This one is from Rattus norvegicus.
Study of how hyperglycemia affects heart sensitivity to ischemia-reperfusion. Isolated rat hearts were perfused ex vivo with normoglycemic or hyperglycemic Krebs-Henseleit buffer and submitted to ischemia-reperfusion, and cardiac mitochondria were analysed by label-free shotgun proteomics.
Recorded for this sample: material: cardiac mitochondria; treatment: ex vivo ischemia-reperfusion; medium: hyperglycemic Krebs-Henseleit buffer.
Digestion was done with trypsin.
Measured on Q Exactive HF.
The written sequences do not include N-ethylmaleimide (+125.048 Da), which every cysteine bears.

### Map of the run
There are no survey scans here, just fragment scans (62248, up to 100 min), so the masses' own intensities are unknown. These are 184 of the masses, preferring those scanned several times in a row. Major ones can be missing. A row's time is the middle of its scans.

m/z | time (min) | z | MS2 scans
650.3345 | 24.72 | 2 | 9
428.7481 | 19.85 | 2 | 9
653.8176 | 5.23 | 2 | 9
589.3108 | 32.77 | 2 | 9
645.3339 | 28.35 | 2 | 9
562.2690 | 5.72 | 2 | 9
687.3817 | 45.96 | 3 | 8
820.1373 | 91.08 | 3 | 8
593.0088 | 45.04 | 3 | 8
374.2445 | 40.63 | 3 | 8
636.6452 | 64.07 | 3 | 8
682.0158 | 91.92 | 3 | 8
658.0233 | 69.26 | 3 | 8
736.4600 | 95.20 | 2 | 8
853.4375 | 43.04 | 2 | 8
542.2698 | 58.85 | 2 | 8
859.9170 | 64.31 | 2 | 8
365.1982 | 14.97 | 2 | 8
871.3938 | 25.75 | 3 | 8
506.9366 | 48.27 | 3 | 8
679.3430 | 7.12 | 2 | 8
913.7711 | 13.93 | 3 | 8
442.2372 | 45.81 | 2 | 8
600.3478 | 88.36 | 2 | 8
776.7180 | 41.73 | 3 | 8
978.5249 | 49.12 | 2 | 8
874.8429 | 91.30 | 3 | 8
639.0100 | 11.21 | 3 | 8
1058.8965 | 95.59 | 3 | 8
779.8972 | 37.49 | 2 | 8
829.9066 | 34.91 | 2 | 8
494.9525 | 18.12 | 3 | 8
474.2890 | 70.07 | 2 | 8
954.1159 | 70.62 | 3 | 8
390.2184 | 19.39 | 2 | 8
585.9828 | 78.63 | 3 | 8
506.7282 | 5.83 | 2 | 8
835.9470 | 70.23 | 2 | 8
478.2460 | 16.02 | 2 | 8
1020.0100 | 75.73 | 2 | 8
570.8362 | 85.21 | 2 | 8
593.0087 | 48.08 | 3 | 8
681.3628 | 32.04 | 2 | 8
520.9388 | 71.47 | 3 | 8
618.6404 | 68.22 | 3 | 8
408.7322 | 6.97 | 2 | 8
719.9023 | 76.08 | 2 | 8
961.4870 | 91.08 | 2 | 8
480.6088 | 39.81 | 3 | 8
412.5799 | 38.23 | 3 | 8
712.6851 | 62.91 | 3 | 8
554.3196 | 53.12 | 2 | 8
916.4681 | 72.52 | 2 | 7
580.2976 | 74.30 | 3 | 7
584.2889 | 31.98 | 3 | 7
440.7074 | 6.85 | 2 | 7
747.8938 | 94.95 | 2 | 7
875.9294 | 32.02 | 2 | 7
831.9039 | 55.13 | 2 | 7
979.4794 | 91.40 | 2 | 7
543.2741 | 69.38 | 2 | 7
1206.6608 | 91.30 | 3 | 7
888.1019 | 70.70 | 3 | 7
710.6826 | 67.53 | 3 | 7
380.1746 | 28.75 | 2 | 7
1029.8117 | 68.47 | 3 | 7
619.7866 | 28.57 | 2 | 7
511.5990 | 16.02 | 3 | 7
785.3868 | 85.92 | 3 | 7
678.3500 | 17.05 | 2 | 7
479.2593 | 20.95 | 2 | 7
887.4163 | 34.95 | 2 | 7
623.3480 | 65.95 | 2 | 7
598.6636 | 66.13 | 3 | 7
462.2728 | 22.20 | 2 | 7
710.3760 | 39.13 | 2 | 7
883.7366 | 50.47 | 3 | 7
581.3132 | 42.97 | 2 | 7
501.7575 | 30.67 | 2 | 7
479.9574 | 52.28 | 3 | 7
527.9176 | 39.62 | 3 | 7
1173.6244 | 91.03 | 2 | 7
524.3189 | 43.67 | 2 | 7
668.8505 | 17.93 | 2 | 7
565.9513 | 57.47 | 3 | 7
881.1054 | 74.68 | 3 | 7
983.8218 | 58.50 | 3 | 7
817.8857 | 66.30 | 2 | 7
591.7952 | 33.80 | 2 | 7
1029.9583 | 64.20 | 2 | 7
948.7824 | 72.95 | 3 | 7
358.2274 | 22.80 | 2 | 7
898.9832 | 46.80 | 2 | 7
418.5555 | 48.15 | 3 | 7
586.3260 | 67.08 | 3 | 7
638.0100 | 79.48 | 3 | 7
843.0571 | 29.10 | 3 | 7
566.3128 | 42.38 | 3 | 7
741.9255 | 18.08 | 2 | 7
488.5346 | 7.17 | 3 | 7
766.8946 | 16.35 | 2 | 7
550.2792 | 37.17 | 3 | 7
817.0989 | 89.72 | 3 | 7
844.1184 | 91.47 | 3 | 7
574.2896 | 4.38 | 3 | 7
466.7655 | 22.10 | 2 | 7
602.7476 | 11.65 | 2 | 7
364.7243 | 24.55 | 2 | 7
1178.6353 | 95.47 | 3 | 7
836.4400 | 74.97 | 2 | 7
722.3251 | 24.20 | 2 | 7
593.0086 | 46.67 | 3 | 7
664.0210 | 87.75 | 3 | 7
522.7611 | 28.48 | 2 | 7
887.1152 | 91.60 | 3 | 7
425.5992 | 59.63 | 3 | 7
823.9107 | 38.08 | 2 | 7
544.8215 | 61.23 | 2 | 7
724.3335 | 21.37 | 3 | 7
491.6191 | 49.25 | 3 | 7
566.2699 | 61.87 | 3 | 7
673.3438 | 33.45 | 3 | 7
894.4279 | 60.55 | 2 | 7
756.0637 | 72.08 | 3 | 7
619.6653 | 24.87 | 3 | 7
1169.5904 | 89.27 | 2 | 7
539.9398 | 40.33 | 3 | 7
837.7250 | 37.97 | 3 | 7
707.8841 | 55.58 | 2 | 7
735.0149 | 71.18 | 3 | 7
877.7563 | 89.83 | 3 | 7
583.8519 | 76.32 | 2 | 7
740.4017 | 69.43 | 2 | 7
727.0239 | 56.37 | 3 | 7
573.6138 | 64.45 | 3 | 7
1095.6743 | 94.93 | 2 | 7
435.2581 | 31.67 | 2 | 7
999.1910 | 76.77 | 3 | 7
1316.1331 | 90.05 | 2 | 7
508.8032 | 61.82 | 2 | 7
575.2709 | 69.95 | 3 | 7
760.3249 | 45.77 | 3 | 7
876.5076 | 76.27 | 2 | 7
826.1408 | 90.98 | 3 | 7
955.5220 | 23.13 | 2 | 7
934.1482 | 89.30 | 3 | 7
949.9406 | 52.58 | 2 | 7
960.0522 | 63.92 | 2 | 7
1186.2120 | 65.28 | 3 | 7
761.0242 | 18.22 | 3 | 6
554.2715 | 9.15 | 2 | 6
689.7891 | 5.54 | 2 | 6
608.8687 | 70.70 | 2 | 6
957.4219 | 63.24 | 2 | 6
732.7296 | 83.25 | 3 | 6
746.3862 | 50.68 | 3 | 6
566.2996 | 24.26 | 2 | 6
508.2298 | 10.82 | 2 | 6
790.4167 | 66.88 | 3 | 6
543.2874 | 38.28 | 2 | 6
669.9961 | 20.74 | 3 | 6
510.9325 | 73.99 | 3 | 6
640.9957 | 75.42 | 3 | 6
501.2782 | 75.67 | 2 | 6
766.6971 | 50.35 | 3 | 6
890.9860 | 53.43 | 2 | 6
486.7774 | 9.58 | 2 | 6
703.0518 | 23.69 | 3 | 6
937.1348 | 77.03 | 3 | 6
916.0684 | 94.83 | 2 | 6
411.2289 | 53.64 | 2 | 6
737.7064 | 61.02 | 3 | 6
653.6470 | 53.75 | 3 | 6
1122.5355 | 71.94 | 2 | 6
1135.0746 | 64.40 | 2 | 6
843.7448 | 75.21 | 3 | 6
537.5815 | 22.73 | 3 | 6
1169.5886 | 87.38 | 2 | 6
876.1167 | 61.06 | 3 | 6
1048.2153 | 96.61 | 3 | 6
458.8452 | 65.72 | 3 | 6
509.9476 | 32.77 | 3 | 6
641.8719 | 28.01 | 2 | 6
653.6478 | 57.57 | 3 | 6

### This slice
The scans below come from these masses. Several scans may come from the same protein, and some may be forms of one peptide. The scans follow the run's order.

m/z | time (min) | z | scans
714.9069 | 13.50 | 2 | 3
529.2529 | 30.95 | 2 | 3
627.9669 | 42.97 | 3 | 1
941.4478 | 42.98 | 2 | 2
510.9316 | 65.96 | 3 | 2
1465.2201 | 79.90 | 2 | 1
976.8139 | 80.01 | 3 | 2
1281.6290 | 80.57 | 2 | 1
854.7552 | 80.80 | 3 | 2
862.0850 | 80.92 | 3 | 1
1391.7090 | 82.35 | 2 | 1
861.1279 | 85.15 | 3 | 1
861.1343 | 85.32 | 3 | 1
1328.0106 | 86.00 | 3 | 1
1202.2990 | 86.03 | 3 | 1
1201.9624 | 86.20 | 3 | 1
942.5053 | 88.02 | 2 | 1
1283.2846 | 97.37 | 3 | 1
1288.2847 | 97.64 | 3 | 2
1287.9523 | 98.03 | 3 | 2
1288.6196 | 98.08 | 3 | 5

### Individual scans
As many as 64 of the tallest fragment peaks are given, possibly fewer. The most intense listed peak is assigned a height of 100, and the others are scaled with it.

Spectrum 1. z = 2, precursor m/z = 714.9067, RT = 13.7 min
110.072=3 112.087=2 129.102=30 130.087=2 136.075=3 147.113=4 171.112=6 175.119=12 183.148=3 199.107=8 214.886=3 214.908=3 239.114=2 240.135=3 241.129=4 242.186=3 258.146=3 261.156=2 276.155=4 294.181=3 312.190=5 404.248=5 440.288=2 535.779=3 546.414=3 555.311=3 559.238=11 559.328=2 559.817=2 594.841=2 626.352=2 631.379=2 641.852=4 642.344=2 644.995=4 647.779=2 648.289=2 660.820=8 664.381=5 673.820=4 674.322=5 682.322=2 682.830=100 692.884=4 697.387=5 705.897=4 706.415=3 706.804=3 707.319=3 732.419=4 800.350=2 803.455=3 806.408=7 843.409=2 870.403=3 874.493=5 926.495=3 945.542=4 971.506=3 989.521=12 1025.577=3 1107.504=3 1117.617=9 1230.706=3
Fragment annotation: 129.10 (y1-18), 130.09 (y1-17), 147.11 (y1), 171.11 (a2), 199.11 (b2), 258.15 (y2-18), 276.16 (y2), 294.18 (b3-18), 312.19 (b3), 404.25 (y3), 440.29 (b4), 555.31 (b5), 626.35 (b6), 631.38 (y6), 641.85 (b13^2), 664.38 (y13^2), 697.39 (b7), 705.90 (parent-18^2), 732.42 (y7), 803.46 (y8), 874.49 (y9), 926.50 (b10), 971.51 (y10-18), 989.52 (y10), 1025.58 (b11), 1117.62 (y11), 1230.71 (y12)
Candidate peptides:
* TPIKDAATGAVKEK [0.99]
From: Very long-chain specific acyl-CoA dehydrogenase, mitochondrial (Acadvl, P45953)

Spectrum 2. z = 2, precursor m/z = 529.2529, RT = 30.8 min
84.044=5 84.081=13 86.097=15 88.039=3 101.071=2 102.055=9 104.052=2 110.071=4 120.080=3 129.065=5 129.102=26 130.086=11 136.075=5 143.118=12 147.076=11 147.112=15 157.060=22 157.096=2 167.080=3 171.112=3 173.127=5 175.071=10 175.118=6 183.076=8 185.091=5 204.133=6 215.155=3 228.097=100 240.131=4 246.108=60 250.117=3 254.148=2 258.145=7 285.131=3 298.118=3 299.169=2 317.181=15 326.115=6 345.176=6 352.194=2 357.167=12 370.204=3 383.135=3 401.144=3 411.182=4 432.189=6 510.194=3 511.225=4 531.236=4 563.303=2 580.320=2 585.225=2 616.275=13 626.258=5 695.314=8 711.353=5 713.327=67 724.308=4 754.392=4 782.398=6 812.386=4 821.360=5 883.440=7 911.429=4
Fragment annotation: 84.08 (imm. K-17), 129.10 (y1-18), 130.09 (y1-17), 143.12 (internal AV-28), 147.08 (a2), 147.11 (y1), 157.06 (b2-18), 157.10 (internal PS-28), 167.08 (internal PS-18), 171.11 (internal AV), 175.07 (b2), 185.09 (internal PS), 204.13 (y2), 228.10 (b3-18), 240.13 (internal SAV-18), 246.11 (b3), 258.15 (internal SAV), 317.18 (a4), 326.12 (internal PC), 345.18 (b4), 357.17 (y6^2), 383.14 (internal PCG), 432.19 (y3), 616.28 (y5), 695.31 (y6-18), 713.33 (y6), 883.44 (y8)
Candidate peptides:
* SSAVPSPCGK [0.99]
From: Very long-chain specific acyl-CoA dehydrogenase, mitochondrial (Acadvl, P45953)

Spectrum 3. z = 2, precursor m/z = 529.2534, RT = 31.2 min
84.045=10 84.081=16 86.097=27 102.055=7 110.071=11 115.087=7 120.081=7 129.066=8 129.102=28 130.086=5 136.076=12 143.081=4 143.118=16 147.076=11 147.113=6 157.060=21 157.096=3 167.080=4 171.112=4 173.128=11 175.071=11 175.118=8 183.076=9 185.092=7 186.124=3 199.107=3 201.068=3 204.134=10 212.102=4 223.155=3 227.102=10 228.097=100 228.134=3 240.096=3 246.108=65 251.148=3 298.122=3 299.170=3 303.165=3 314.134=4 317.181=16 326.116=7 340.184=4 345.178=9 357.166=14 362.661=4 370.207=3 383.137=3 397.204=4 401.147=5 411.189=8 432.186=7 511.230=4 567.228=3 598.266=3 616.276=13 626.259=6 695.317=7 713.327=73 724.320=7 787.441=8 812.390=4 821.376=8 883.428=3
Same precursor as scan 2 and at about the same time. Recurring here: scan 2's b4, y1, y2, y3, y5, y6, y6^2 and y8.
Fragment annotation: 84.08 (imm. K-17), 129.10 (y1-18), 130.09 (y1-17), 143.12 (internal AV-28), 147.08 (a2), 147.11 (y1), 157.06 (b2-18), 157.10 (internal PS-28), 167.08 (internal PS-18), 171.11 (internal AV), 175.07 (b2), 185.09 (internal PS), 186.12 (y2-18), 204.13 (y2), 228.10 (b3-18), 246.11 (b3), 298.12 (internal PC-28), 317.18 (a4), 326.12 (internal PC), 345.18 (b4), 357.17 (y6^2), 383.14 (internal PCG), 432.19 (y3), 511.23 (y4-18), 598.27 (y5-18), 616.28 (y5), 695.32 (y6-18), 713.33 (y6), 812.39 (y7), 883.43 (y8)
Candidate peptides:
* SSAVPSPCGK [0.99]
From: Very long-chain specific acyl-CoA dehydrogenase, mitochondrial (Acadvl, P45953)

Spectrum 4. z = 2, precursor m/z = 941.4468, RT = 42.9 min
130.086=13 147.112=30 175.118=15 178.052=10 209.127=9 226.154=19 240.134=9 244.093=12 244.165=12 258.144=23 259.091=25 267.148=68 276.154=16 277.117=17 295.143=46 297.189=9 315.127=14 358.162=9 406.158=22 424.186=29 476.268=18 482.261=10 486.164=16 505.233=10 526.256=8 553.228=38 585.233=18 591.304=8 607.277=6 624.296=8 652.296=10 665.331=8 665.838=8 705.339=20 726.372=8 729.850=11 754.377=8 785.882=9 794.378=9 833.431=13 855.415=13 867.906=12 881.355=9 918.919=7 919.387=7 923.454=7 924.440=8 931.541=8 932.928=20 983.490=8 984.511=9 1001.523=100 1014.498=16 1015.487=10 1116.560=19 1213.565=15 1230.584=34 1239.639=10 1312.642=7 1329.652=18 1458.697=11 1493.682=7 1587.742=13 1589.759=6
Fragment annotation: 130.09 (y1-17), 147.11 (y1), 258.14 (y2-18), 259.09 (internal EE), 267.15 (a2), 276.15 (y2), 277.12 (internal FE), 295.14 (b2), 297.19 (internal PAK), 358.16 (internal EEV), 406.16 (internal FEE), 424.19 (b3), 476.27 (y4), 526.26 (internal PAKND), 553.23 (b4), 591.30 (y5), 607.28 (y11-17^2), 624.30 (a5), 652.30 (b5), 665.33 (y12^2), 665.84 (y12^2 iso1), 705.34 (y6), 729.85 (y13^2), 794.38 (y14^2), 833.43 (y7), 867.91 (y15^2), 881.36 (b7), 932.93 (parent-17^2), 984.51 (y9-17), 1001.52 (y9), 1116.56 (y10), 1213.57 (y11-17), 1230.58 (y11), 1312.64 (y12-17), 1329.65 (y12), 1458.70 (y13), 1587.74 (y14)
Candidate peptides:
* FFEEVNDPAKNDSLEK [0.99]
From: Very long-chain specific acyl-CoA dehydrogenase, mitochondrial (Acadvl, P45953)

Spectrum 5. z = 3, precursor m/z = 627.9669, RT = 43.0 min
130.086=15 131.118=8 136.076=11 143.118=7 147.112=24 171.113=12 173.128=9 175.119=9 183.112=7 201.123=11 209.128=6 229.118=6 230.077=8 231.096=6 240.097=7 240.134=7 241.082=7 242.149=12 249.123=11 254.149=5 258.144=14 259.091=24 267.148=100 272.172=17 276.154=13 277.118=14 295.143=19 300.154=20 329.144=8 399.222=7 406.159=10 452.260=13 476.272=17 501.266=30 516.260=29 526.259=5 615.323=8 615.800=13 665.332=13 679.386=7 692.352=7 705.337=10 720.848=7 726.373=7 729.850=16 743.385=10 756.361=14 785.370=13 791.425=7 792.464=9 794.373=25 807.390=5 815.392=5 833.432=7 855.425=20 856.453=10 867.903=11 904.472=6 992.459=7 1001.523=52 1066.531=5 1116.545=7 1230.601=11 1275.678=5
Same neutral mass as scan 4, in a different charge state and at about the same time. Recurring here: scan 4's y7, y9, y10, y11, y12^2, y13^2, y14^2 and y15^2.
Fragment annotation: 130.09 (y1-17), 147.11 (y1), 173.13 (internal SL-28), 183.11 (internal SL-18), 201.12 (internal SL), 229.12 (internal EV), 230.08 (internal ND), 231.10 (internal EE-28), 241.08 (internal EE-18), 249.12 (internal FE-28), 258.14 (y2-18), 259.09 (internal EE), 267.15 (a2), 276.15 (y2), 277.12 (internal FE), 295.14 (b2), 329.14 (internal VND), 406.16 (internal FEE), 476.27 (y4), 501.27 (y9^2), 526.26 (internal PAKND), 615.80 (y11^2), 665.33 (y12^2), 705.34 (y6), 720.85 (y13-18^2), 729.85 (y13^2), 785.37 (y14-18^2), 794.37 (y14^2), 833.43 (y7), 867.90 (y15^2), 904.47 (y8), 1001.52 (y9), 1116.55 (y10), 1230.60 (y11)
Candidate peptides:
* FFEEVNDPAKNDSLEK [0.99]
From: Very long-chain specific acyl-CoA dehydrogenase, mitochondrial (Acadvl, P45953)

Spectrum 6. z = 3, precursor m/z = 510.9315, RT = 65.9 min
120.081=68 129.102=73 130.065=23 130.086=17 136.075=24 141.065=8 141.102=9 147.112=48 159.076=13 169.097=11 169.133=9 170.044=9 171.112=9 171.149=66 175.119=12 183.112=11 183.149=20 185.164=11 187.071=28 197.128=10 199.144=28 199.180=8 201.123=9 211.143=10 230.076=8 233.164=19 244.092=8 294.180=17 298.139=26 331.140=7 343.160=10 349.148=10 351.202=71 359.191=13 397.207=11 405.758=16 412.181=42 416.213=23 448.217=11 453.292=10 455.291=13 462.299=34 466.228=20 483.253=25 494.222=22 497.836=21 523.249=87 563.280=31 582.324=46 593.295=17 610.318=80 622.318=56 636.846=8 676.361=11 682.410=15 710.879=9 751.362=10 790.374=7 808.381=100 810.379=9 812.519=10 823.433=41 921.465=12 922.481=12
Fragment annotation: 120.08 (imm. F), 129.10 (y1-18), 130.09 (y1-17), 141.10 (internal PA-28), 147.11 (y1), 159.08 (internal GE-28), 169.10 (internal PA), 169.13 (a2), 171.11 (internal LG), 187.07 (internal GE), 197.13 (b2), 230.08 (internal GDG), 244.09 (internal EN), 294.18 (y2), 298.14 (internal PAE), 343.16 (internal ENV), 351.20 (y3), 397.21 (b4), 412.18 (internal PAEN), 448.22 (y4-18), 466.23 (y4), 494.22 (b5-17), 523.25 (y5), 582.32 (a6), 593.30 (b6-17), 610.32 (b6), 622.32 (y6), 751.36 (y7), 790.37 (y8-18), 808.38 (y8), 921.47 (y9)
Candidate peptides:
* VPAENVLGEVGDGFK [0.99]
From: Very long-chain specific acyl-CoA dehydrogenase, mitochondrial (Acadvl, P45953)
Looks chimeric with: VVFIFGPDK (2+, m/z 511.29): 199.14 (b2), 359.19 (y3), 416.21 (y4), 563.28 (y5), 676.36 (y6), 823.43 (y7)

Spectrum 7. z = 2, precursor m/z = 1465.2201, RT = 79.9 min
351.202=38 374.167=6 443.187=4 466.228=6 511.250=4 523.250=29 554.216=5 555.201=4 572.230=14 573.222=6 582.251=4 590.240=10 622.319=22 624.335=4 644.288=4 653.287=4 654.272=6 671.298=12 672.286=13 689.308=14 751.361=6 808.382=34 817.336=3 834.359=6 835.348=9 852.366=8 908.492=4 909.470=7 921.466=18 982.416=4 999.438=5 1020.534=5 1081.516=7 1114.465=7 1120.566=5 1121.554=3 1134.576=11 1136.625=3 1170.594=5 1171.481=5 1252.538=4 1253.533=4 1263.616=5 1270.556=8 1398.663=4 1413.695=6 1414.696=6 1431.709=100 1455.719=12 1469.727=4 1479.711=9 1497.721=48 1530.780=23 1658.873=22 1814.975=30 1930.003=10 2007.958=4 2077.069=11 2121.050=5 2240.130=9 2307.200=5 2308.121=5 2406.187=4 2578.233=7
Fragment annotation: 351.20 (y3), 374.17 (b4), 443.19 (b5-18), 466.23 (y4), 511.25 (internal PAENV), 523.25 (y5), 572.23 (b6-18), 590.24 (b6), 622.32 (y6), 624.34 (internal PAENVL), 671.30 (b7-18), 672.29 (b7-17), 689.31 (b7), 751.36 (y7), 808.38 (y8), 834.36 (b8-18), 835.35 (b8-17), 852.37 (b8), 921.47 (y9), 982.42 (b9-17), 999.44 (b9), 1020.53 (y10), 1114.47 (b10), 1120.57 (y21^2), 1134.58 (y11), 1171.48 (b11), 1252.54 (b12-18), 1253.53 (b12-17), 1263.62 (y12), 1270.56 (b12), 1398.66 (b13), 1413.70 (y14-18), 1414.70 (y14-18 iso1), 1431.71 (y14), 1455.72 (parent-18^2), 1469.73 (a14), 1479.71 (b14-18), 1497.72 (b14), 1530.78 (y15), 1658.87 (y16), 1814.98 (y18), 1930.00 (y19), 2007.96 (b19), 2077.07 (y20), 2121.05 (b20), 2240.13 (y21), 2406.19 (b23), 2578.23 (b25)
Candidate peptides:
* ASNTSEVYFDGVKVPAENVLGEVGDGFK picked at isotope +1 [0.99]
From: Very long-chain specific acyl-CoA dehydrogenase, mitochondrial (Acadvl, P45953)

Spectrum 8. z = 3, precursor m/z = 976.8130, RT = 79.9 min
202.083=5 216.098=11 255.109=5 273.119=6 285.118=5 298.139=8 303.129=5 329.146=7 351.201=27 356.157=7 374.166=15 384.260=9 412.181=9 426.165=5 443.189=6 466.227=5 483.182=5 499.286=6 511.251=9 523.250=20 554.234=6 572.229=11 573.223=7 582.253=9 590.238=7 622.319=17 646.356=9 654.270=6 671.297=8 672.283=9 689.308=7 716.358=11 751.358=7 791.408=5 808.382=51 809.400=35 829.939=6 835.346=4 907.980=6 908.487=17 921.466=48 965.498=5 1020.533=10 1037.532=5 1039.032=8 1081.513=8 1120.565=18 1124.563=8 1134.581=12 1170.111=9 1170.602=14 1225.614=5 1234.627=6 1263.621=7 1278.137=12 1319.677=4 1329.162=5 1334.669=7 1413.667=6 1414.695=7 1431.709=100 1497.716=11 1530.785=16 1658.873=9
Compared with scan 6, this peptide measures about 1397.64 Da heavier. The peaks in common include scan 6's y3, y4, y5, y6, y7, y8 and y9.
Fragment annotation: 202.08 (internal SN), 216.10 (internal NT), 255.11 (b3-18), 273.12 (b3), 285.12 (internal SNT-18), 298.14 (internal PAE), 303.13 (internal SNT), 329.15 (internal VGDG), 351.20 (y3), 356.16 (b4-18), 374.17 (b4), 384.26 (internal GVKV), 412.18 (internal PAEN), 426.17 (internal YFD), 443.19 (b5-18), 466.23 (y4), 511.25 (internal PAENV), 523.25 (y5), 572.23 (b6-18), 590.24 (b6), 622.32 (y6), 671.30 (b7-18), 672.28 (b7-17), 689.31 (b7), 716.36 (y14^2), 751.36 (y7), 808.38 (y8), 829.94 (y16^2), 835.35 (b8-17), 907.98 (y18^2), 921.47 (y9), 965.50 (y19^2), 1020.53 (y10), 1039.03 (y20^2), 1120.57 (y21^2), 1134.58 (y11), 1225.61 (y23-18^2), 1234.63 (y23^2), 1263.62 (y12), 1278.14 (y24^2), 1414.70 (y14-17), 1431.71 (y14), 1497.72 (b14), 1530.79 (y15), 1658.87 (y16)
Candidate peptides:
* ASNTSEVYFDGVKVPAENVLGEVGDGFK [0.99]
From: Very long-chain specific acyl-CoA dehydrogenase, mitochondrial (Acadvl, P45953)

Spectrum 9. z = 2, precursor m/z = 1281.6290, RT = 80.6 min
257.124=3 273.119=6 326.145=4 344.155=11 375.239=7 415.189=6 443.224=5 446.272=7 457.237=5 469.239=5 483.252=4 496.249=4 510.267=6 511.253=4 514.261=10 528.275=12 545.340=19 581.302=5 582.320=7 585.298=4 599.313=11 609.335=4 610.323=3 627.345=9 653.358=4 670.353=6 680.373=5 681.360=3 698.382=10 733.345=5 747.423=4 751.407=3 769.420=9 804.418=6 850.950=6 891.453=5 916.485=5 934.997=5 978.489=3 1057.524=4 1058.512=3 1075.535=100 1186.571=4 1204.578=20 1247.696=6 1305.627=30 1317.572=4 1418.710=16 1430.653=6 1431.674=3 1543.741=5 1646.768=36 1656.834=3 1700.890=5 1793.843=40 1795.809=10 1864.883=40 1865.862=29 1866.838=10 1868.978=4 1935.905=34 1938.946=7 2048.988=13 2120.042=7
Fragment annotation: 257.12 (internal GQA), 273.12 (internal SGQ), 344.16 (internal ASGQ), 375.24 (y3), 443.22 (b5), 446.27 (y4), 496.25 (b6-18), 514.26 (b6), 545.34 (y5), 609.34 (b7-18), 610.32 (b7-17), 627.35 (b7), 680.37 (b8-18), 681.36 (b8-17), 698.38 (b8), 751.41 (b9-18), 769.42 (b9), 804.42 (y8), 891.45 (y9), 916.49 (b10), 978.49 (y10), 1057.52 (y11-18), 1058.51 (y11-17), 1075.54 (y11), 1186.57 (y12-18), 1204.58 (y12), 1305.63 (y13), 1418.71 (y14), 1646.77 (y15), 1793.84 (y16), 1864.88 (y17), 1935.91 (y18), 2048.99 (y19), 2120.04 (y20)
Candidate peptides:
* VASGQALAAFCLTEPSSGSDVASIR [0.99]
From: Very long-chain specific acyl-CoA dehydrogenase, mitochondrial (Acadvl, P45953)

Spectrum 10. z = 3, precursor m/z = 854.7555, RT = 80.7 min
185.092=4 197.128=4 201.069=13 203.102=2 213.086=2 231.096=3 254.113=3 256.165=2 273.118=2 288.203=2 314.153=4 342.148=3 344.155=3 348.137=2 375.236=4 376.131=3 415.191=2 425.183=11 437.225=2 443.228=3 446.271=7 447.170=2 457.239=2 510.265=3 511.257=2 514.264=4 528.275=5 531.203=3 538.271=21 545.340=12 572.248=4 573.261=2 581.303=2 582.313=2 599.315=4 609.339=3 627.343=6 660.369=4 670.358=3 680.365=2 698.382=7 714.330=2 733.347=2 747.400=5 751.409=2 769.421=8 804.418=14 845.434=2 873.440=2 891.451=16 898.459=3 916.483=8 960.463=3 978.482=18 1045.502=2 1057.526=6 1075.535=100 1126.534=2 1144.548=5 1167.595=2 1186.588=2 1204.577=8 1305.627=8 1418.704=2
The same neutral mass as scan 9, in a different charge state and at about the same time. Shared peaks include scan 9's y5, y8, y9, y10, y11, y12, y13 and y14.
Fragment annotation: 185.09 (internal PS), 203.10 (internal TE-28), 213.09 (internal TE-18), 231.10 (internal TE), 256.17 (internal ALA), 273.12 (internal SGQ), 288.20 (y2), 314.15 (internal CL-28), 342.15 (internal CL), 344.16 (internal ASGQ), 348.14 (internal FC-28), 375.24 (y3), 376.13 (internal FC), 437.23 (y9-18^2), 443.23 (b5), 446.27 (y4), 447.17 (internal AFC), 514.26 (b6), 531.20 (internal PSSGSD), 538.27 (y11^2), 545.34 (y5), 609.34 (b7-18), 627.34 (b7), 660.37 (y6), 680.37 (b8-18), 698.38 (b8), 747.40 (y7), 751.41 (b9-18), 769.42 (b9), 804.42 (y8), 873.44 (y9-18), 891.45 (y9), 916.48 (b10), 960.46 (y10-18), 978.48 (y10), 1057.53 (y11-18), 1075.54 (y11), 1126.53 (b11-18), 1144.55 (b11), 1204.58 (y12), 1305.63 (y13), 1418.70 (y14)
Candidate peptides:
* VASGQALAAFCLTEPSSGSDVASIR [0.99]
From: Very long-chain specific acyl-CoA dehydrogenase, mitochondrial (Acadvl, P45953)

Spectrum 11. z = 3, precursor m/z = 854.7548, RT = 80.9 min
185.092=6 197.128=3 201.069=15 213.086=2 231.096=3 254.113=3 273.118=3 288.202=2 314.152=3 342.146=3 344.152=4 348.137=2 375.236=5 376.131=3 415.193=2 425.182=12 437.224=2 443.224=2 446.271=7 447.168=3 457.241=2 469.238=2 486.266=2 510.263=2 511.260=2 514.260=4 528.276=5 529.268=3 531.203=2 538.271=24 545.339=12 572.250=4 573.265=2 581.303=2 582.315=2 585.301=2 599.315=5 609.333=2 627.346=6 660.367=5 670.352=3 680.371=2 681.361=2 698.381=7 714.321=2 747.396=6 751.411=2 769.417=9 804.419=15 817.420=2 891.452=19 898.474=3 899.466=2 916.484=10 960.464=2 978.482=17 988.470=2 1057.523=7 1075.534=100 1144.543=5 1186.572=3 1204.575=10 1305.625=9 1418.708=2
The same neutral mass as scan 9, at another charge and at about the same time. Shared peaks include that scan's y5, y8, y9, y10, y11, y12, y13 and y14.
Fragment annotation: 185.09 (internal PS), 213.09 (internal TE-18), 231.10 (internal TE), 273.12 (internal SGQ), 288.20 (y2), 314.15 (internal CL-28), 342.15 (internal CL), 348.14 (internal FC-28), 375.24 (y3), 376.13 (internal FC), 437.22 (y9-18^2), 443.22 (b5), 446.27 (y4), 447.17 (internal AFC), 486.27 (a6), 514.26 (b6), 529.27 (y11-18^2), 531.20 (internal PSSGSD), 538.27 (y11^2), 545.34 (y5), 609.33 (b7-18), 627.35 (b7), 660.37 (y6), 680.37 (b8-18), 681.36 (b8-17), 698.38 (b8), 747.40 (y7), 751.41 (b9-18), 769.42 (b9), 804.42 (y8), 891.45 (y9), 898.47 (b10-18), 899.47 (b10-17), 916.48 (b10), 960.46 (y10-18), 978.48 (y10), 1057.52 (y11-18), 1075.53 (y11), 1144.54 (b11), 1186.57 (y12-18), 1204.58 (y12), 1305.63 (y13), 1418.71 (y14)
Candidate peptides:
* VASGQALAAFCLTEPSSGSDVASIR [0.99]
From: Very long-chain specific acyl-CoA dehydrogenase, mitochondrial (Acadvl, P45953)

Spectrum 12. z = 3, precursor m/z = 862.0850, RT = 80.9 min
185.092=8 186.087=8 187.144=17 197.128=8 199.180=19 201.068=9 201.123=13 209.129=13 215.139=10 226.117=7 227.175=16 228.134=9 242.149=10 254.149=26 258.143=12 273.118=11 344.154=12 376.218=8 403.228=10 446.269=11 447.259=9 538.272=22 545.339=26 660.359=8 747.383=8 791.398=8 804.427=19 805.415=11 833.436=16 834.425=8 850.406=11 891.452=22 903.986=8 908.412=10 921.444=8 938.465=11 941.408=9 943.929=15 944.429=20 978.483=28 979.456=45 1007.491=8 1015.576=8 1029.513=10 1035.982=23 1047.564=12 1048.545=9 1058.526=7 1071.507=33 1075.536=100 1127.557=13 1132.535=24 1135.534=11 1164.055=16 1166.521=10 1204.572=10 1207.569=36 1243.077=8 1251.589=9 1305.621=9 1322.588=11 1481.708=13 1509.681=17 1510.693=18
Fragment annotation: none made
Candidate peptides: not identified

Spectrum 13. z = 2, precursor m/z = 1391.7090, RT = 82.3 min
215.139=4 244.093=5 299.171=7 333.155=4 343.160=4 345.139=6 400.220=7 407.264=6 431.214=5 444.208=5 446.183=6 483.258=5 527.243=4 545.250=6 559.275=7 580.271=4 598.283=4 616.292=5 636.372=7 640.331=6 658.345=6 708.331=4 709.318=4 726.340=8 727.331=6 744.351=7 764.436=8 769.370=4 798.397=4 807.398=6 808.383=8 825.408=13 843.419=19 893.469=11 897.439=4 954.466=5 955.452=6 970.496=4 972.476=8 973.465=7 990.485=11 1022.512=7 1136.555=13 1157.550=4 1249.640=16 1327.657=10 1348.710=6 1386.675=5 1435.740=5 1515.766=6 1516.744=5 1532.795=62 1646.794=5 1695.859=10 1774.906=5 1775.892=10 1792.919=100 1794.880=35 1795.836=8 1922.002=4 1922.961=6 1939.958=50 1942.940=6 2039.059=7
Fragment annotation: 215.14 (internal LT), 244.09 (internal DQ), 299.17 (b3), 343.16 (internal DQV), 345.14 (internal TDQ), 400.22 (b4), 407.26 (y3), 431.21 (internal LTTD), 444.21 (internal TDQV), 483.26 (b5-18), 598.28 (b6-18), 616.29 (b6), 636.37 (y5), 640.33 (internal PSVLNE), 726.34 (b7-18), 727.33 (b7-17), 744.35 (b7), 764.44 (y6), 825.41 (b8-18), 843.42 (b8), 893.47 (y7), 970.50 (y16^2), 972.48 (b9-18), 973.47 (b9-17), 990.49 (b9), 1022.51 (y8), 1136.56 (y9), 1249.64 (y10), 1348.71 (y11), 1435.74 (y12), 1516.74 (b14-17), 1532.80 (y13), 1695.86 (y14), 1774.91 (y15-18), 1775.89 (y15-17), 1792.92 (y15), 1922.96 (y16-17), 1939.96 (y16), 2039.06 (y17)
Candidate peptides:
* GQLTTDQVFPYPSVLNEEQTQFLK [0.90]
From: a variant or close relative of Very long-chain specific acyl-CoA dehydrogenase, mitochondrial (Acadvl, P45953)

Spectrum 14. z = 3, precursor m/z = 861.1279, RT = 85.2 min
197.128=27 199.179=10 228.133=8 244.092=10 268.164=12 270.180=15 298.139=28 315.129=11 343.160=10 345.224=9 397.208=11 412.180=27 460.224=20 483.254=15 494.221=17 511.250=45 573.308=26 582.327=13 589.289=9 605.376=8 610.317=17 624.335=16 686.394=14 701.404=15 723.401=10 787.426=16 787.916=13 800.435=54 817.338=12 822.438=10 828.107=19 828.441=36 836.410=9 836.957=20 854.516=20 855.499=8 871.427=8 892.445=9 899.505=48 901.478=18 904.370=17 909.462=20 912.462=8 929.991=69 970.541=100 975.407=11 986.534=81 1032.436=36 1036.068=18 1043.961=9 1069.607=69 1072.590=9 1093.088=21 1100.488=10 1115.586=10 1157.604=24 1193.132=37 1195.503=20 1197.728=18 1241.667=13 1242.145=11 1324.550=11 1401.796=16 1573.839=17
Relative to scan 6, the neutral mass is about 1050.59 Da heavier. The peaks in common include scan 6's b2, b4 and b6. Shifted by that mass: scan 6's y3 to 1401.80 (y13 here), y5 to 1573.84 (y15 here).
Fragment annotation: 197.13 (b2), 228.13 (internal NI), 244.09 (internal EN), 268.16 (b3), 270.18 (internal VLG), 298.14 (internal PAE), 315.13 (internal AEN), 343.16 (internal ENV), 397.21 (b4), 412.18 (internal PAEN), 460.22 (y4), 483.25 (a5), 494.22 (b5-17), 511.25 (b5), 573.31 (y5), 582.33 (a6), 610.32 (b6), 624.34 (internal PAENVL), 686.39 (y6), 701.40 (y13^2), 723.40 (b7), 787.43 (y15^2), 800.44 (y7), 828.11 (y24^3), 828.44 (y16-17^2), 836.96 (y16^2), 892.45 (b9-17), 899.51 (y8), 901.48 (y17^2), 909.46 (b9), 929.99 (y18^2), 970.54 (y9), 986.53 (y19^2), 1036.07 (y20^2), 1069.61 (y10), 1093.09 (y21^2), 1157.60 (y22^2), 1193.13 (y23^2), 1241.67 (y24^2), 1401.80 (y13), 1573.84 (y15)
Candidate peptides:
* VPAENVLGEVGDGFKVAVNILNNGR [0.99]
From: Very long-chain specific acyl-CoA dehydrogenase, mitochondrial (Acadvl, P45953)

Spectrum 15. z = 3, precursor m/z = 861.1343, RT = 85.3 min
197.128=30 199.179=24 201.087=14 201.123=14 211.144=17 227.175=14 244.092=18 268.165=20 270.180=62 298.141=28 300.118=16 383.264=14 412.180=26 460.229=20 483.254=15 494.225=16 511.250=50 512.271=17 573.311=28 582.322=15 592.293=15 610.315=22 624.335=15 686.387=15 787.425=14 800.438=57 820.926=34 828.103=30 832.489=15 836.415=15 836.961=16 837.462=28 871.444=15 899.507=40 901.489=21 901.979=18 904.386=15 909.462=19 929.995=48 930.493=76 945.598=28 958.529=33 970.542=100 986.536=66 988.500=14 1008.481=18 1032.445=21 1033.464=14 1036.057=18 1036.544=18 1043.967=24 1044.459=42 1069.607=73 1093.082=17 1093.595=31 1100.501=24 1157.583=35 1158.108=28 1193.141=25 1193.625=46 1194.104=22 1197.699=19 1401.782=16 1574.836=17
Same precursor as scan 14 and at about the same time. Shared peaks include that scan's y16^2, y17^2, y18^2, y19^2, y20^2, y21^2, y23^2 and y24^3.
Fragment annotation: 197.13 (b2), 199.18 (internal IL-28), 201.09 (internal AE), 227.18 (internal IL), 244.09 (internal EN), 268.17 (b3), 270.18 (internal VLG), 298.14 (internal PAE), 412.18 (internal PAEN), 460.23 (y4), 483.25 (a5), 494.23 (b5-17), 511.25 (b5), 573.31 (y5), 582.32 (a6), 610.32 (b6), 624.34 (internal PAENVL), 686.39 (y6), 787.43 (y15^2), 800.44 (y7), 828.10 (y24^3), 836.96 (y16^2), 837.46 (y16^2 iso1), 899.51 (y8), 901.49 (y17^2), 909.46 (b9), 930.00 (y18^2), 930.49 (y18^2 iso1), 970.54 (y9), 986.54 (y19^2), 1036.06 (y20^2), 1069.61 (y10), 1093.08 (y21^2), 1193.14 (y23^2), 1197.70 (y11), 1401.78 (y13)
Candidate peptides:
* VPAENVLGEVGDGFKVAVNILNNGR [0.90]
From: Very long-chain specific acyl-CoA dehydrogenase, mitochondrial (Acadvl, P45953)

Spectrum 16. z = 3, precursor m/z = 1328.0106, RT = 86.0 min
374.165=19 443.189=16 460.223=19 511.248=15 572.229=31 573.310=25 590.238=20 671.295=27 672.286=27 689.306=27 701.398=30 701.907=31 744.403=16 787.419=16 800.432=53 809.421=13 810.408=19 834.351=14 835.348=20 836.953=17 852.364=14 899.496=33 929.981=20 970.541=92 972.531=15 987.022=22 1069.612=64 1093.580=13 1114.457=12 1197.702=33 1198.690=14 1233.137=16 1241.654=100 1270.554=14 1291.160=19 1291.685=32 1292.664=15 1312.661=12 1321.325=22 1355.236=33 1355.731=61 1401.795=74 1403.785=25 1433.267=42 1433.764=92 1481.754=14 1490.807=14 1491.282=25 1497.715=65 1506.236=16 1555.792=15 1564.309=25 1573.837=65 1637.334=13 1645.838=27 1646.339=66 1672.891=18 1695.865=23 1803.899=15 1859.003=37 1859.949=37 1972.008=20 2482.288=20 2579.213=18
Fragment annotation: 374.17 (b4), 443.19 (b5-18), 460.22 (y4), 572.23 (b6-18), 573.31 (y5), 590.24 (b6), 671.30 (b7-18), 672.29 (b7-17), 689.31 (b7), 701.40 (y13^2), 787.42 (y15^2), 800.43 (y7), 834.35 (b8-18), 835.35 (b8-17), 836.95 (y16^2), 852.36 (b8), 899.50 (y8), 929.98 (y18^2), 970.54 (y9), 1069.61 (y10), 1093.58 (y21^2), 1114.46 (b10), 1197.70 (y11), 1233.14 (y24-18^2), 1270.55 (b12), 1291.69 (y25^2), 1321.33 (parent-18^3), 1355.73 (y26^2), 1401.80 (y13), 1433.76 (y28^2), 1491.28 (y29^2), 1497.72 (b14), 1555.79 (y30-18^2), 1573.84 (y15), 1637.33 (y31-18^2), 1646.34 (y31^2), 1672.89 (y16), 1695.87 (y32^2), 1803.90 (y34^2), 1859.00 (y18), 2579.21 (b25)
Candidate peptides:
* ASNTSEVYFDGVKVPAEN[Deamidated]VLGEVGDGFKVAVNILNNGR picked at isotope +2 [0.60]
* ASNTSEVYFDGVKVPAENVLGEVGDGFKVAVNILNNGR picked at isotope +3 [0.30]
From: Very long-chain specific acyl-CoA dehydrogenase, mitochondrial (Acadvl, P45953)

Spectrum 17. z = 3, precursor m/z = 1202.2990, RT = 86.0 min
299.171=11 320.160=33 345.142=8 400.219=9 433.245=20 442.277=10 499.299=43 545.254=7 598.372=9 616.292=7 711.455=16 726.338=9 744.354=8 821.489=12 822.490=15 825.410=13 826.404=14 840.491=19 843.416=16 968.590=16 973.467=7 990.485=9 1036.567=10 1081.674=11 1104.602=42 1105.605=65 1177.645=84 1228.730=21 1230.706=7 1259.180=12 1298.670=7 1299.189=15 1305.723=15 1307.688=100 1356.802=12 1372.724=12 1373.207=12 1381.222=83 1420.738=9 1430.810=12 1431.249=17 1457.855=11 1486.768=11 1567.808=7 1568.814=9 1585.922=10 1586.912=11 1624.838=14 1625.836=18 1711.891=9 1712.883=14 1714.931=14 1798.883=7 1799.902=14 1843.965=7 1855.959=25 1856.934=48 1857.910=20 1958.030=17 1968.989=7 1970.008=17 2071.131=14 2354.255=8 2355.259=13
Fragment annotation: 299.17 (b3), 345.14 (internal TDQ), 400.22 (b4), 442.28 (y4), 499.30 (y5), 598.37 (y6), 616.29 (b6), 711.46 (y7), 726.34 (b7-18), 744.35 (b7), 822.49 (y8-18), 825.41 (b8-18), 826.40 (b8-17), 840.49 (y8), 843.42 (b8), 968.59 (y9), 973.47 (b9-17), 990.49 (b9), 1081.67 (y10), 1177.65 (y21^2), 1228.73 (y11), 1259.18 (y22^2), 1298.67 (y23-18^2), 1299.19 (y23-17^2), 1307.69 (y23^2), 1356.80 (y12), 1372.72 (y24-17^2), 1381.22 (y24^2), 1457.86 (y13), 1585.92 (y14), 1714.93 (y15), 1843.97 (y16), 1958.03 (y17), 2071.13 (y18), 2354.26 (y21), 2355.26 (y21 iso1)
Candidate peptides:
* GQLTTDQVFPYPSVLNEEQTQFLKELVGPVAR picked at isotope +1 [0.99]
From: a variant or close relative of Very long-chain specific acyl-CoA dehydrogenase, mitochondrial (Acadvl, P45953)

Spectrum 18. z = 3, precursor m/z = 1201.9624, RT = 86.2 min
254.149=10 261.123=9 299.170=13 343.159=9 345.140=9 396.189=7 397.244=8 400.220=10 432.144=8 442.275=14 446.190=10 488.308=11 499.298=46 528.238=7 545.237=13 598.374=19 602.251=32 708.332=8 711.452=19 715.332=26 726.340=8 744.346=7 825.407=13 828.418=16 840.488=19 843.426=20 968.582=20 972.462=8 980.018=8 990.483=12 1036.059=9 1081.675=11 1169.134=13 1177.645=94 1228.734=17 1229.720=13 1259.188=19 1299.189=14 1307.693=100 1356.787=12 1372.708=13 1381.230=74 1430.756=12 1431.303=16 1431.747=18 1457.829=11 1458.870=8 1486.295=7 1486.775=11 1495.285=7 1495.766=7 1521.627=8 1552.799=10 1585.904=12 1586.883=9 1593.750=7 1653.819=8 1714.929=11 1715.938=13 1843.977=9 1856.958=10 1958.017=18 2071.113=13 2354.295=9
Compared with scan 13, the neutral mass is about 821.46 Da heavier. Shared peaks include scan 13's b3, b4, b7, b8 and b9. Moved by the same mass: scan 13's y3 to 1228.73 (y11 here), y5 to 1457.83 (y13 here), y6 to 1585.90 (y14 here), y7 to 1714.93 (y15 here), y8 to 1843.98 (y16 here).
Fragment annotation: 254.15 (internal VGP), 261.12 (internal PY), 299.17 (b3), 343.16 (internal DQV), 345.14 (internal TDQ), 397.24 (internal PSVL), 400.22 (b4), 442.28 (y4), 499.30 (y5), 598.37 (y6), 711.45 (y7), 726.34 (b7-18), 744.35 (b7), 825.41 (b8-18), 840.49 (y8), 843.43 (b8), 968.58 (y9), 972.46 (b9-18), 990.48 (b9), 1036.06 (y18^2), 1081.68 (y10), 1169.13 (y21-17^2), 1177.65 (y21^2), 1228.73 (y11), 1259.19 (y22^2), 1299.19 (y23-17^2), 1307.69 (y23^2), 1356.79 (y12), 1372.71 (y24-17^2), 1381.23 (y24^2), 1430.76 (y25^2), 1457.83 (y13), 1486.30 (y26-17^2), 1585.90 (y14), 1714.93 (y15), 1715.94 (y15 iso1), 1843.98 (y16), 1958.02 (y17), 2071.11 (y18), 2354.30 (y21)
Candidate peptides:
* GQLTTDQVFPYPSVLNEEQTQFLKELVGPVAR [0.99]
From: a variant or close relative of Very long-chain specific acyl-CoA dehydrogenase, mitochondrial (Acadvl, P45953)

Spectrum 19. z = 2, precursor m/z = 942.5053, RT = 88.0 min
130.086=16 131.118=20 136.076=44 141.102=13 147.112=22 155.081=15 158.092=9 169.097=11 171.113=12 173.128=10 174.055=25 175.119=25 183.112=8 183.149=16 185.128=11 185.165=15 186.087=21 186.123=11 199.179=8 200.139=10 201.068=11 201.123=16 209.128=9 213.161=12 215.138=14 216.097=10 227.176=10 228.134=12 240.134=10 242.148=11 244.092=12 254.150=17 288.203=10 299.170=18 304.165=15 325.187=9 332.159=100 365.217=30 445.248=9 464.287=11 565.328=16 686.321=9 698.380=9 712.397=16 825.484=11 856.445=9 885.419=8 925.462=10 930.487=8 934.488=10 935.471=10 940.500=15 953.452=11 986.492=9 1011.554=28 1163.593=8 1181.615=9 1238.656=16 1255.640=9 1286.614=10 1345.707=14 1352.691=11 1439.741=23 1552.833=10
Fragment annotation: 130.09 (y1-17), 147.11 (y1), 200.14 (y2-18), 201.12 (y2-17), 228.13 (internal GGL), 242.15 (internal GLA), 299.17 (internal GGLA), 304.17 (a2), 332.16 (b2), 365.22 (y3), 445.25 (b3), 464.29 (y4), 565.33 (y5), 686.32 (b6-17), 712.40 (y6), 825.48 (y7), 940.50 (y8), 1011.55 (y9), 1238.66 (y12), 1439.74 (y14), 1552.83 (y15)
Candidate peptides:
* IW[Dioxidation]ISNGGLADIFTVFAK [0.90]
From: Very long-chain specific acyl-CoA dehydrogenase, mitochondrial (Acadvl, P45953)

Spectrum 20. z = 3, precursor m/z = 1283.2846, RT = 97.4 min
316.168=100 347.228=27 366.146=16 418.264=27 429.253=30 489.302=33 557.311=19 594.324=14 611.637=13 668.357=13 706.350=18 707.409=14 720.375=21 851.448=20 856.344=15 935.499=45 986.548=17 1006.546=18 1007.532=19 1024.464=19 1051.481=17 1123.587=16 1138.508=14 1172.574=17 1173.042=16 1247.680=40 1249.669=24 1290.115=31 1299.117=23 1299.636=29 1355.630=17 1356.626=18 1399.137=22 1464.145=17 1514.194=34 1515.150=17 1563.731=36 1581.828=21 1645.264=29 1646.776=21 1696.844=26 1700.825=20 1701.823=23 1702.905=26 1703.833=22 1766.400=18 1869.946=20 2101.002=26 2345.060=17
Fragment annotation: 316.17 (b3), 347.23 (y3), 366.15 (internal MAY), 418.26 (y4), 429.25 (b4), 489.30 (y5), 557.31 (b5), 720.38 (b6), 1006.55 (y9), 1173.04 (y21^2), 1249.67 (y11), 1290.12 (y23^2), 1355.63 (y24^2), 1399.14 (y25^2), 1514.19 (y27^2), 1563.73 (y28^2), 1581.83 (y14), 1645.26 (y29^2), 1696.84 (y15), 2101.00 (y19)
Candidate peptides:
* MAILQYVTESMAYMLSAN[Deamidated]MDQGFKDFQIEAAISK picked at isotope +2 [0.90]
From: Very long-chain specific acyl-CoA dehydrogenase, mitochondrial (Acadvl, P45953)

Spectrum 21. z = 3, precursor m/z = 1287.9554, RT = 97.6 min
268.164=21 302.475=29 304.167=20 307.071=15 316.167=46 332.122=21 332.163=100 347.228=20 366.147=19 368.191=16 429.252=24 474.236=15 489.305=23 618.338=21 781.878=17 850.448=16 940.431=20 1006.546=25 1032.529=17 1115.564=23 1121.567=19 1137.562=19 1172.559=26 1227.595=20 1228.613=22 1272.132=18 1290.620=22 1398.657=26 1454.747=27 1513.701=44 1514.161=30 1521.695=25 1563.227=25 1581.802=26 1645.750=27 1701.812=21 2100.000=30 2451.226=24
Fragment annotation: 268.16 (b3-64), 304.17 (a3), 332.16 (b3), 347.23 (y3), 366.15 (internal MAY), 489.31 (y5), 618.34 (y6), 1006.55 (y9), 1121.57 (y10), 1172.56 (y21^2), 1398.66 (y25^2), 1513.70 (y27^2), 1563.23 (y28^2), 1581.80 (y14), 2100.00 (y19)
Candidate peptides:
* M[Oxidation]AILQYVTESMAYMLSANMDQGFKDFQIEAAISK picked at isotope +1 [0.60]
* MAILQYVTESM[Oxidation]AYMLSANMDQGFKDFQIEAAISK picked at isotope +1 [0.20]
* another sequence or form [0.20]
From: Very long-chain specific acyl-CoA dehydrogenase, mitochondrial (Acadvl, P45953)

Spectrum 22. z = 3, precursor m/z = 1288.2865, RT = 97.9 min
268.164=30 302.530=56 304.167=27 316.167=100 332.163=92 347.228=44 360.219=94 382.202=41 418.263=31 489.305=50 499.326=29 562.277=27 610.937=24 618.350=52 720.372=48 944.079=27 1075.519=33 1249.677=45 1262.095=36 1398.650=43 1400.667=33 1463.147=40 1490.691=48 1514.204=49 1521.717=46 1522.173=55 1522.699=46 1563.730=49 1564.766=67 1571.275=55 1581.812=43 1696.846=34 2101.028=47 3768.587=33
Fragment annotation: 316.17 (b3), 347.23 (y3), 418.26 (y4), 489.31 (y5), 618.35 (y6), 720.37 (b6), 1249.68 (y11), 1262.10 (y22^2), 1521.72 (y27^2), 1581.81 (y14), 1696.85 (y15)
Candidate peptides:
* MAILQYVTESMAYM[Oxidation]LSANMDQGFKDFQIEAAISK picked at isotope +2 [0.65]
* MAILQYVTESMAYMLSANM[Oxidation]DQGFKDFQIEAAISK picked at isotope +2 [0.25]
* another sequence or form [0.10]
From: Very long-chain specific acyl-CoA dehydrogenase, mitochondrial (Acadvl, P45953)

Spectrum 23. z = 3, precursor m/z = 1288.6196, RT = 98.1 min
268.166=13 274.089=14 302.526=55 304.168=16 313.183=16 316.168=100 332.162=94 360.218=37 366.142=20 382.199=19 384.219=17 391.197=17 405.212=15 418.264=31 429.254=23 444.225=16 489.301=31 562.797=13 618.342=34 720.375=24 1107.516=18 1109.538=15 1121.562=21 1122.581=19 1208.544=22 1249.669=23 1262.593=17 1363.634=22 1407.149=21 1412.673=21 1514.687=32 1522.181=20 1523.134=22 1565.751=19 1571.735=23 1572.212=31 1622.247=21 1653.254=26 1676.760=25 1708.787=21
Fragment annotation: 316.17 (b3), 332.16 (internal MLS), 391.20 (internal QYV), 405.21 (internal LQY), 418.26 (y4), 429.25 (b4), 489.30 (y5), 618.34 (y6), 720.38 (b6), 1121.56 (y10), 1249.67 (y11), 1363.63 (y24^2), 1407.15 (y25^2), 1522.18 (y27^2), 1571.74 (y28^2), 1653.25 (y29^2), 1708.79 (y30-17^2)
Candidate peptides:
* MAILQYVTESM[Oxidation]AYMLSAN[Deamidated]MDQGFKDFQIEAAISK picked at isotope +2 [0.65]
* MAILQYVTESM[Oxidation]AYMLSANMDQ[Deamidated]GFKDFQIEAAISK picked at isotope +2 [0.15]
* another sequence or form [0.20]
From: Very long-chain specific acyl-CoA dehydrogenase, mitochondrial (Acadvl, P45953)

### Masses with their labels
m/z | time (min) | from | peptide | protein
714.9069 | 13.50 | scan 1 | TPIKDAATGAVKEK | Acadvl
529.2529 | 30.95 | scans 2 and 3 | SSAVPSPCGK | Acadvl
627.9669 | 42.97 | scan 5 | FFEEVNDPAKNDSLEK | Acadvl
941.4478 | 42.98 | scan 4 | FFEEVNDPAKNDSLEK | Acadvl
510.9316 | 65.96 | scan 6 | VPAENVLGEVGDGFK | Acadvl
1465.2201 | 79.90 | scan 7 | ASNTSEVYFDGVKVPAENVLGEVGDGFK picked at isotope +1 | Acadvl
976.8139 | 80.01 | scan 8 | ASNTSEVYFDGVKVPAENVLGEVGDGFK | Acadvl
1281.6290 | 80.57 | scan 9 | VASGQALAAFCLTEPSSGSDVASIR | Acadvl
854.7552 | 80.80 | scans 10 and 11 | VASGQALAAFCLTEPSSGSDVASIR | Acadvl
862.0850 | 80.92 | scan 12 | unknown | -
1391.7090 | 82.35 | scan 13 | GQLTTDQVFPYPSVLNEEQTQFLK | a variant or close relative of Acadvl
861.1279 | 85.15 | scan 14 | VPAENVLGEVGDGFKVAVNILNNGR | Acadvl
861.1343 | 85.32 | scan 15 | VPAENVLGEVGDGFKVAVNILNNGR | Acadvl
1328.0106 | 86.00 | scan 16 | ASNTSEVYFDGVKVPAEN[Deamidated]VLGEVGDGFKVAVNILNNGR picked at isotope +2 (uncertain) | Acadvl
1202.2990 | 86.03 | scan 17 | GQLTTDQVFPYPSVLNEEQTQFLKELVGPVAR picked at isotope +1 | a variant or close relative of Acadvl
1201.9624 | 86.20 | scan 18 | GQLTTDQVFPYPSVLNEEQTQFLKELVGPVAR | a variant or close relative of Acadvl
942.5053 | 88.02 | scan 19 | IW[Dioxidation]ISNGGLADIFTVFAK | Acadvl
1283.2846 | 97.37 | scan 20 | MAILQYVTESMAYMLSAN[Deamidated]MDQGFKDFQIEAAISK picked at isotope +2 | Acadvl
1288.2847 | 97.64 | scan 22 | MAILQYVTESMAYM[Oxidation]LSANMDQGFKDFQIEAAISK picked at isotope +2 (site uncertain) | Acadvl
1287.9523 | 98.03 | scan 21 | M[Oxidation]AILQYVTESMAYMLSANMDQGFKDFQIEAAISK picked at isotope +1 (site uncertain) | Acadvl
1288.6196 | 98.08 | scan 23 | MAILQYVTESM[Oxidation]AYMLSAN[Deamidated]MDQGFKDFQIEAAISK picked at isotope +2 (uncertain) | Acadvl

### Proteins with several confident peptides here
- Scans 1, 2, 3, 4, 5, 6, 7, 8, 9, 10, 11, 13, 14, 15, 16, 17, 18, 19, 20, 21, 22 and 23: 12 peptides of Very long-chain specific acyl-CoA dehydrogenase, mitochondrial (Acadvl, P45953) or of its close relatives.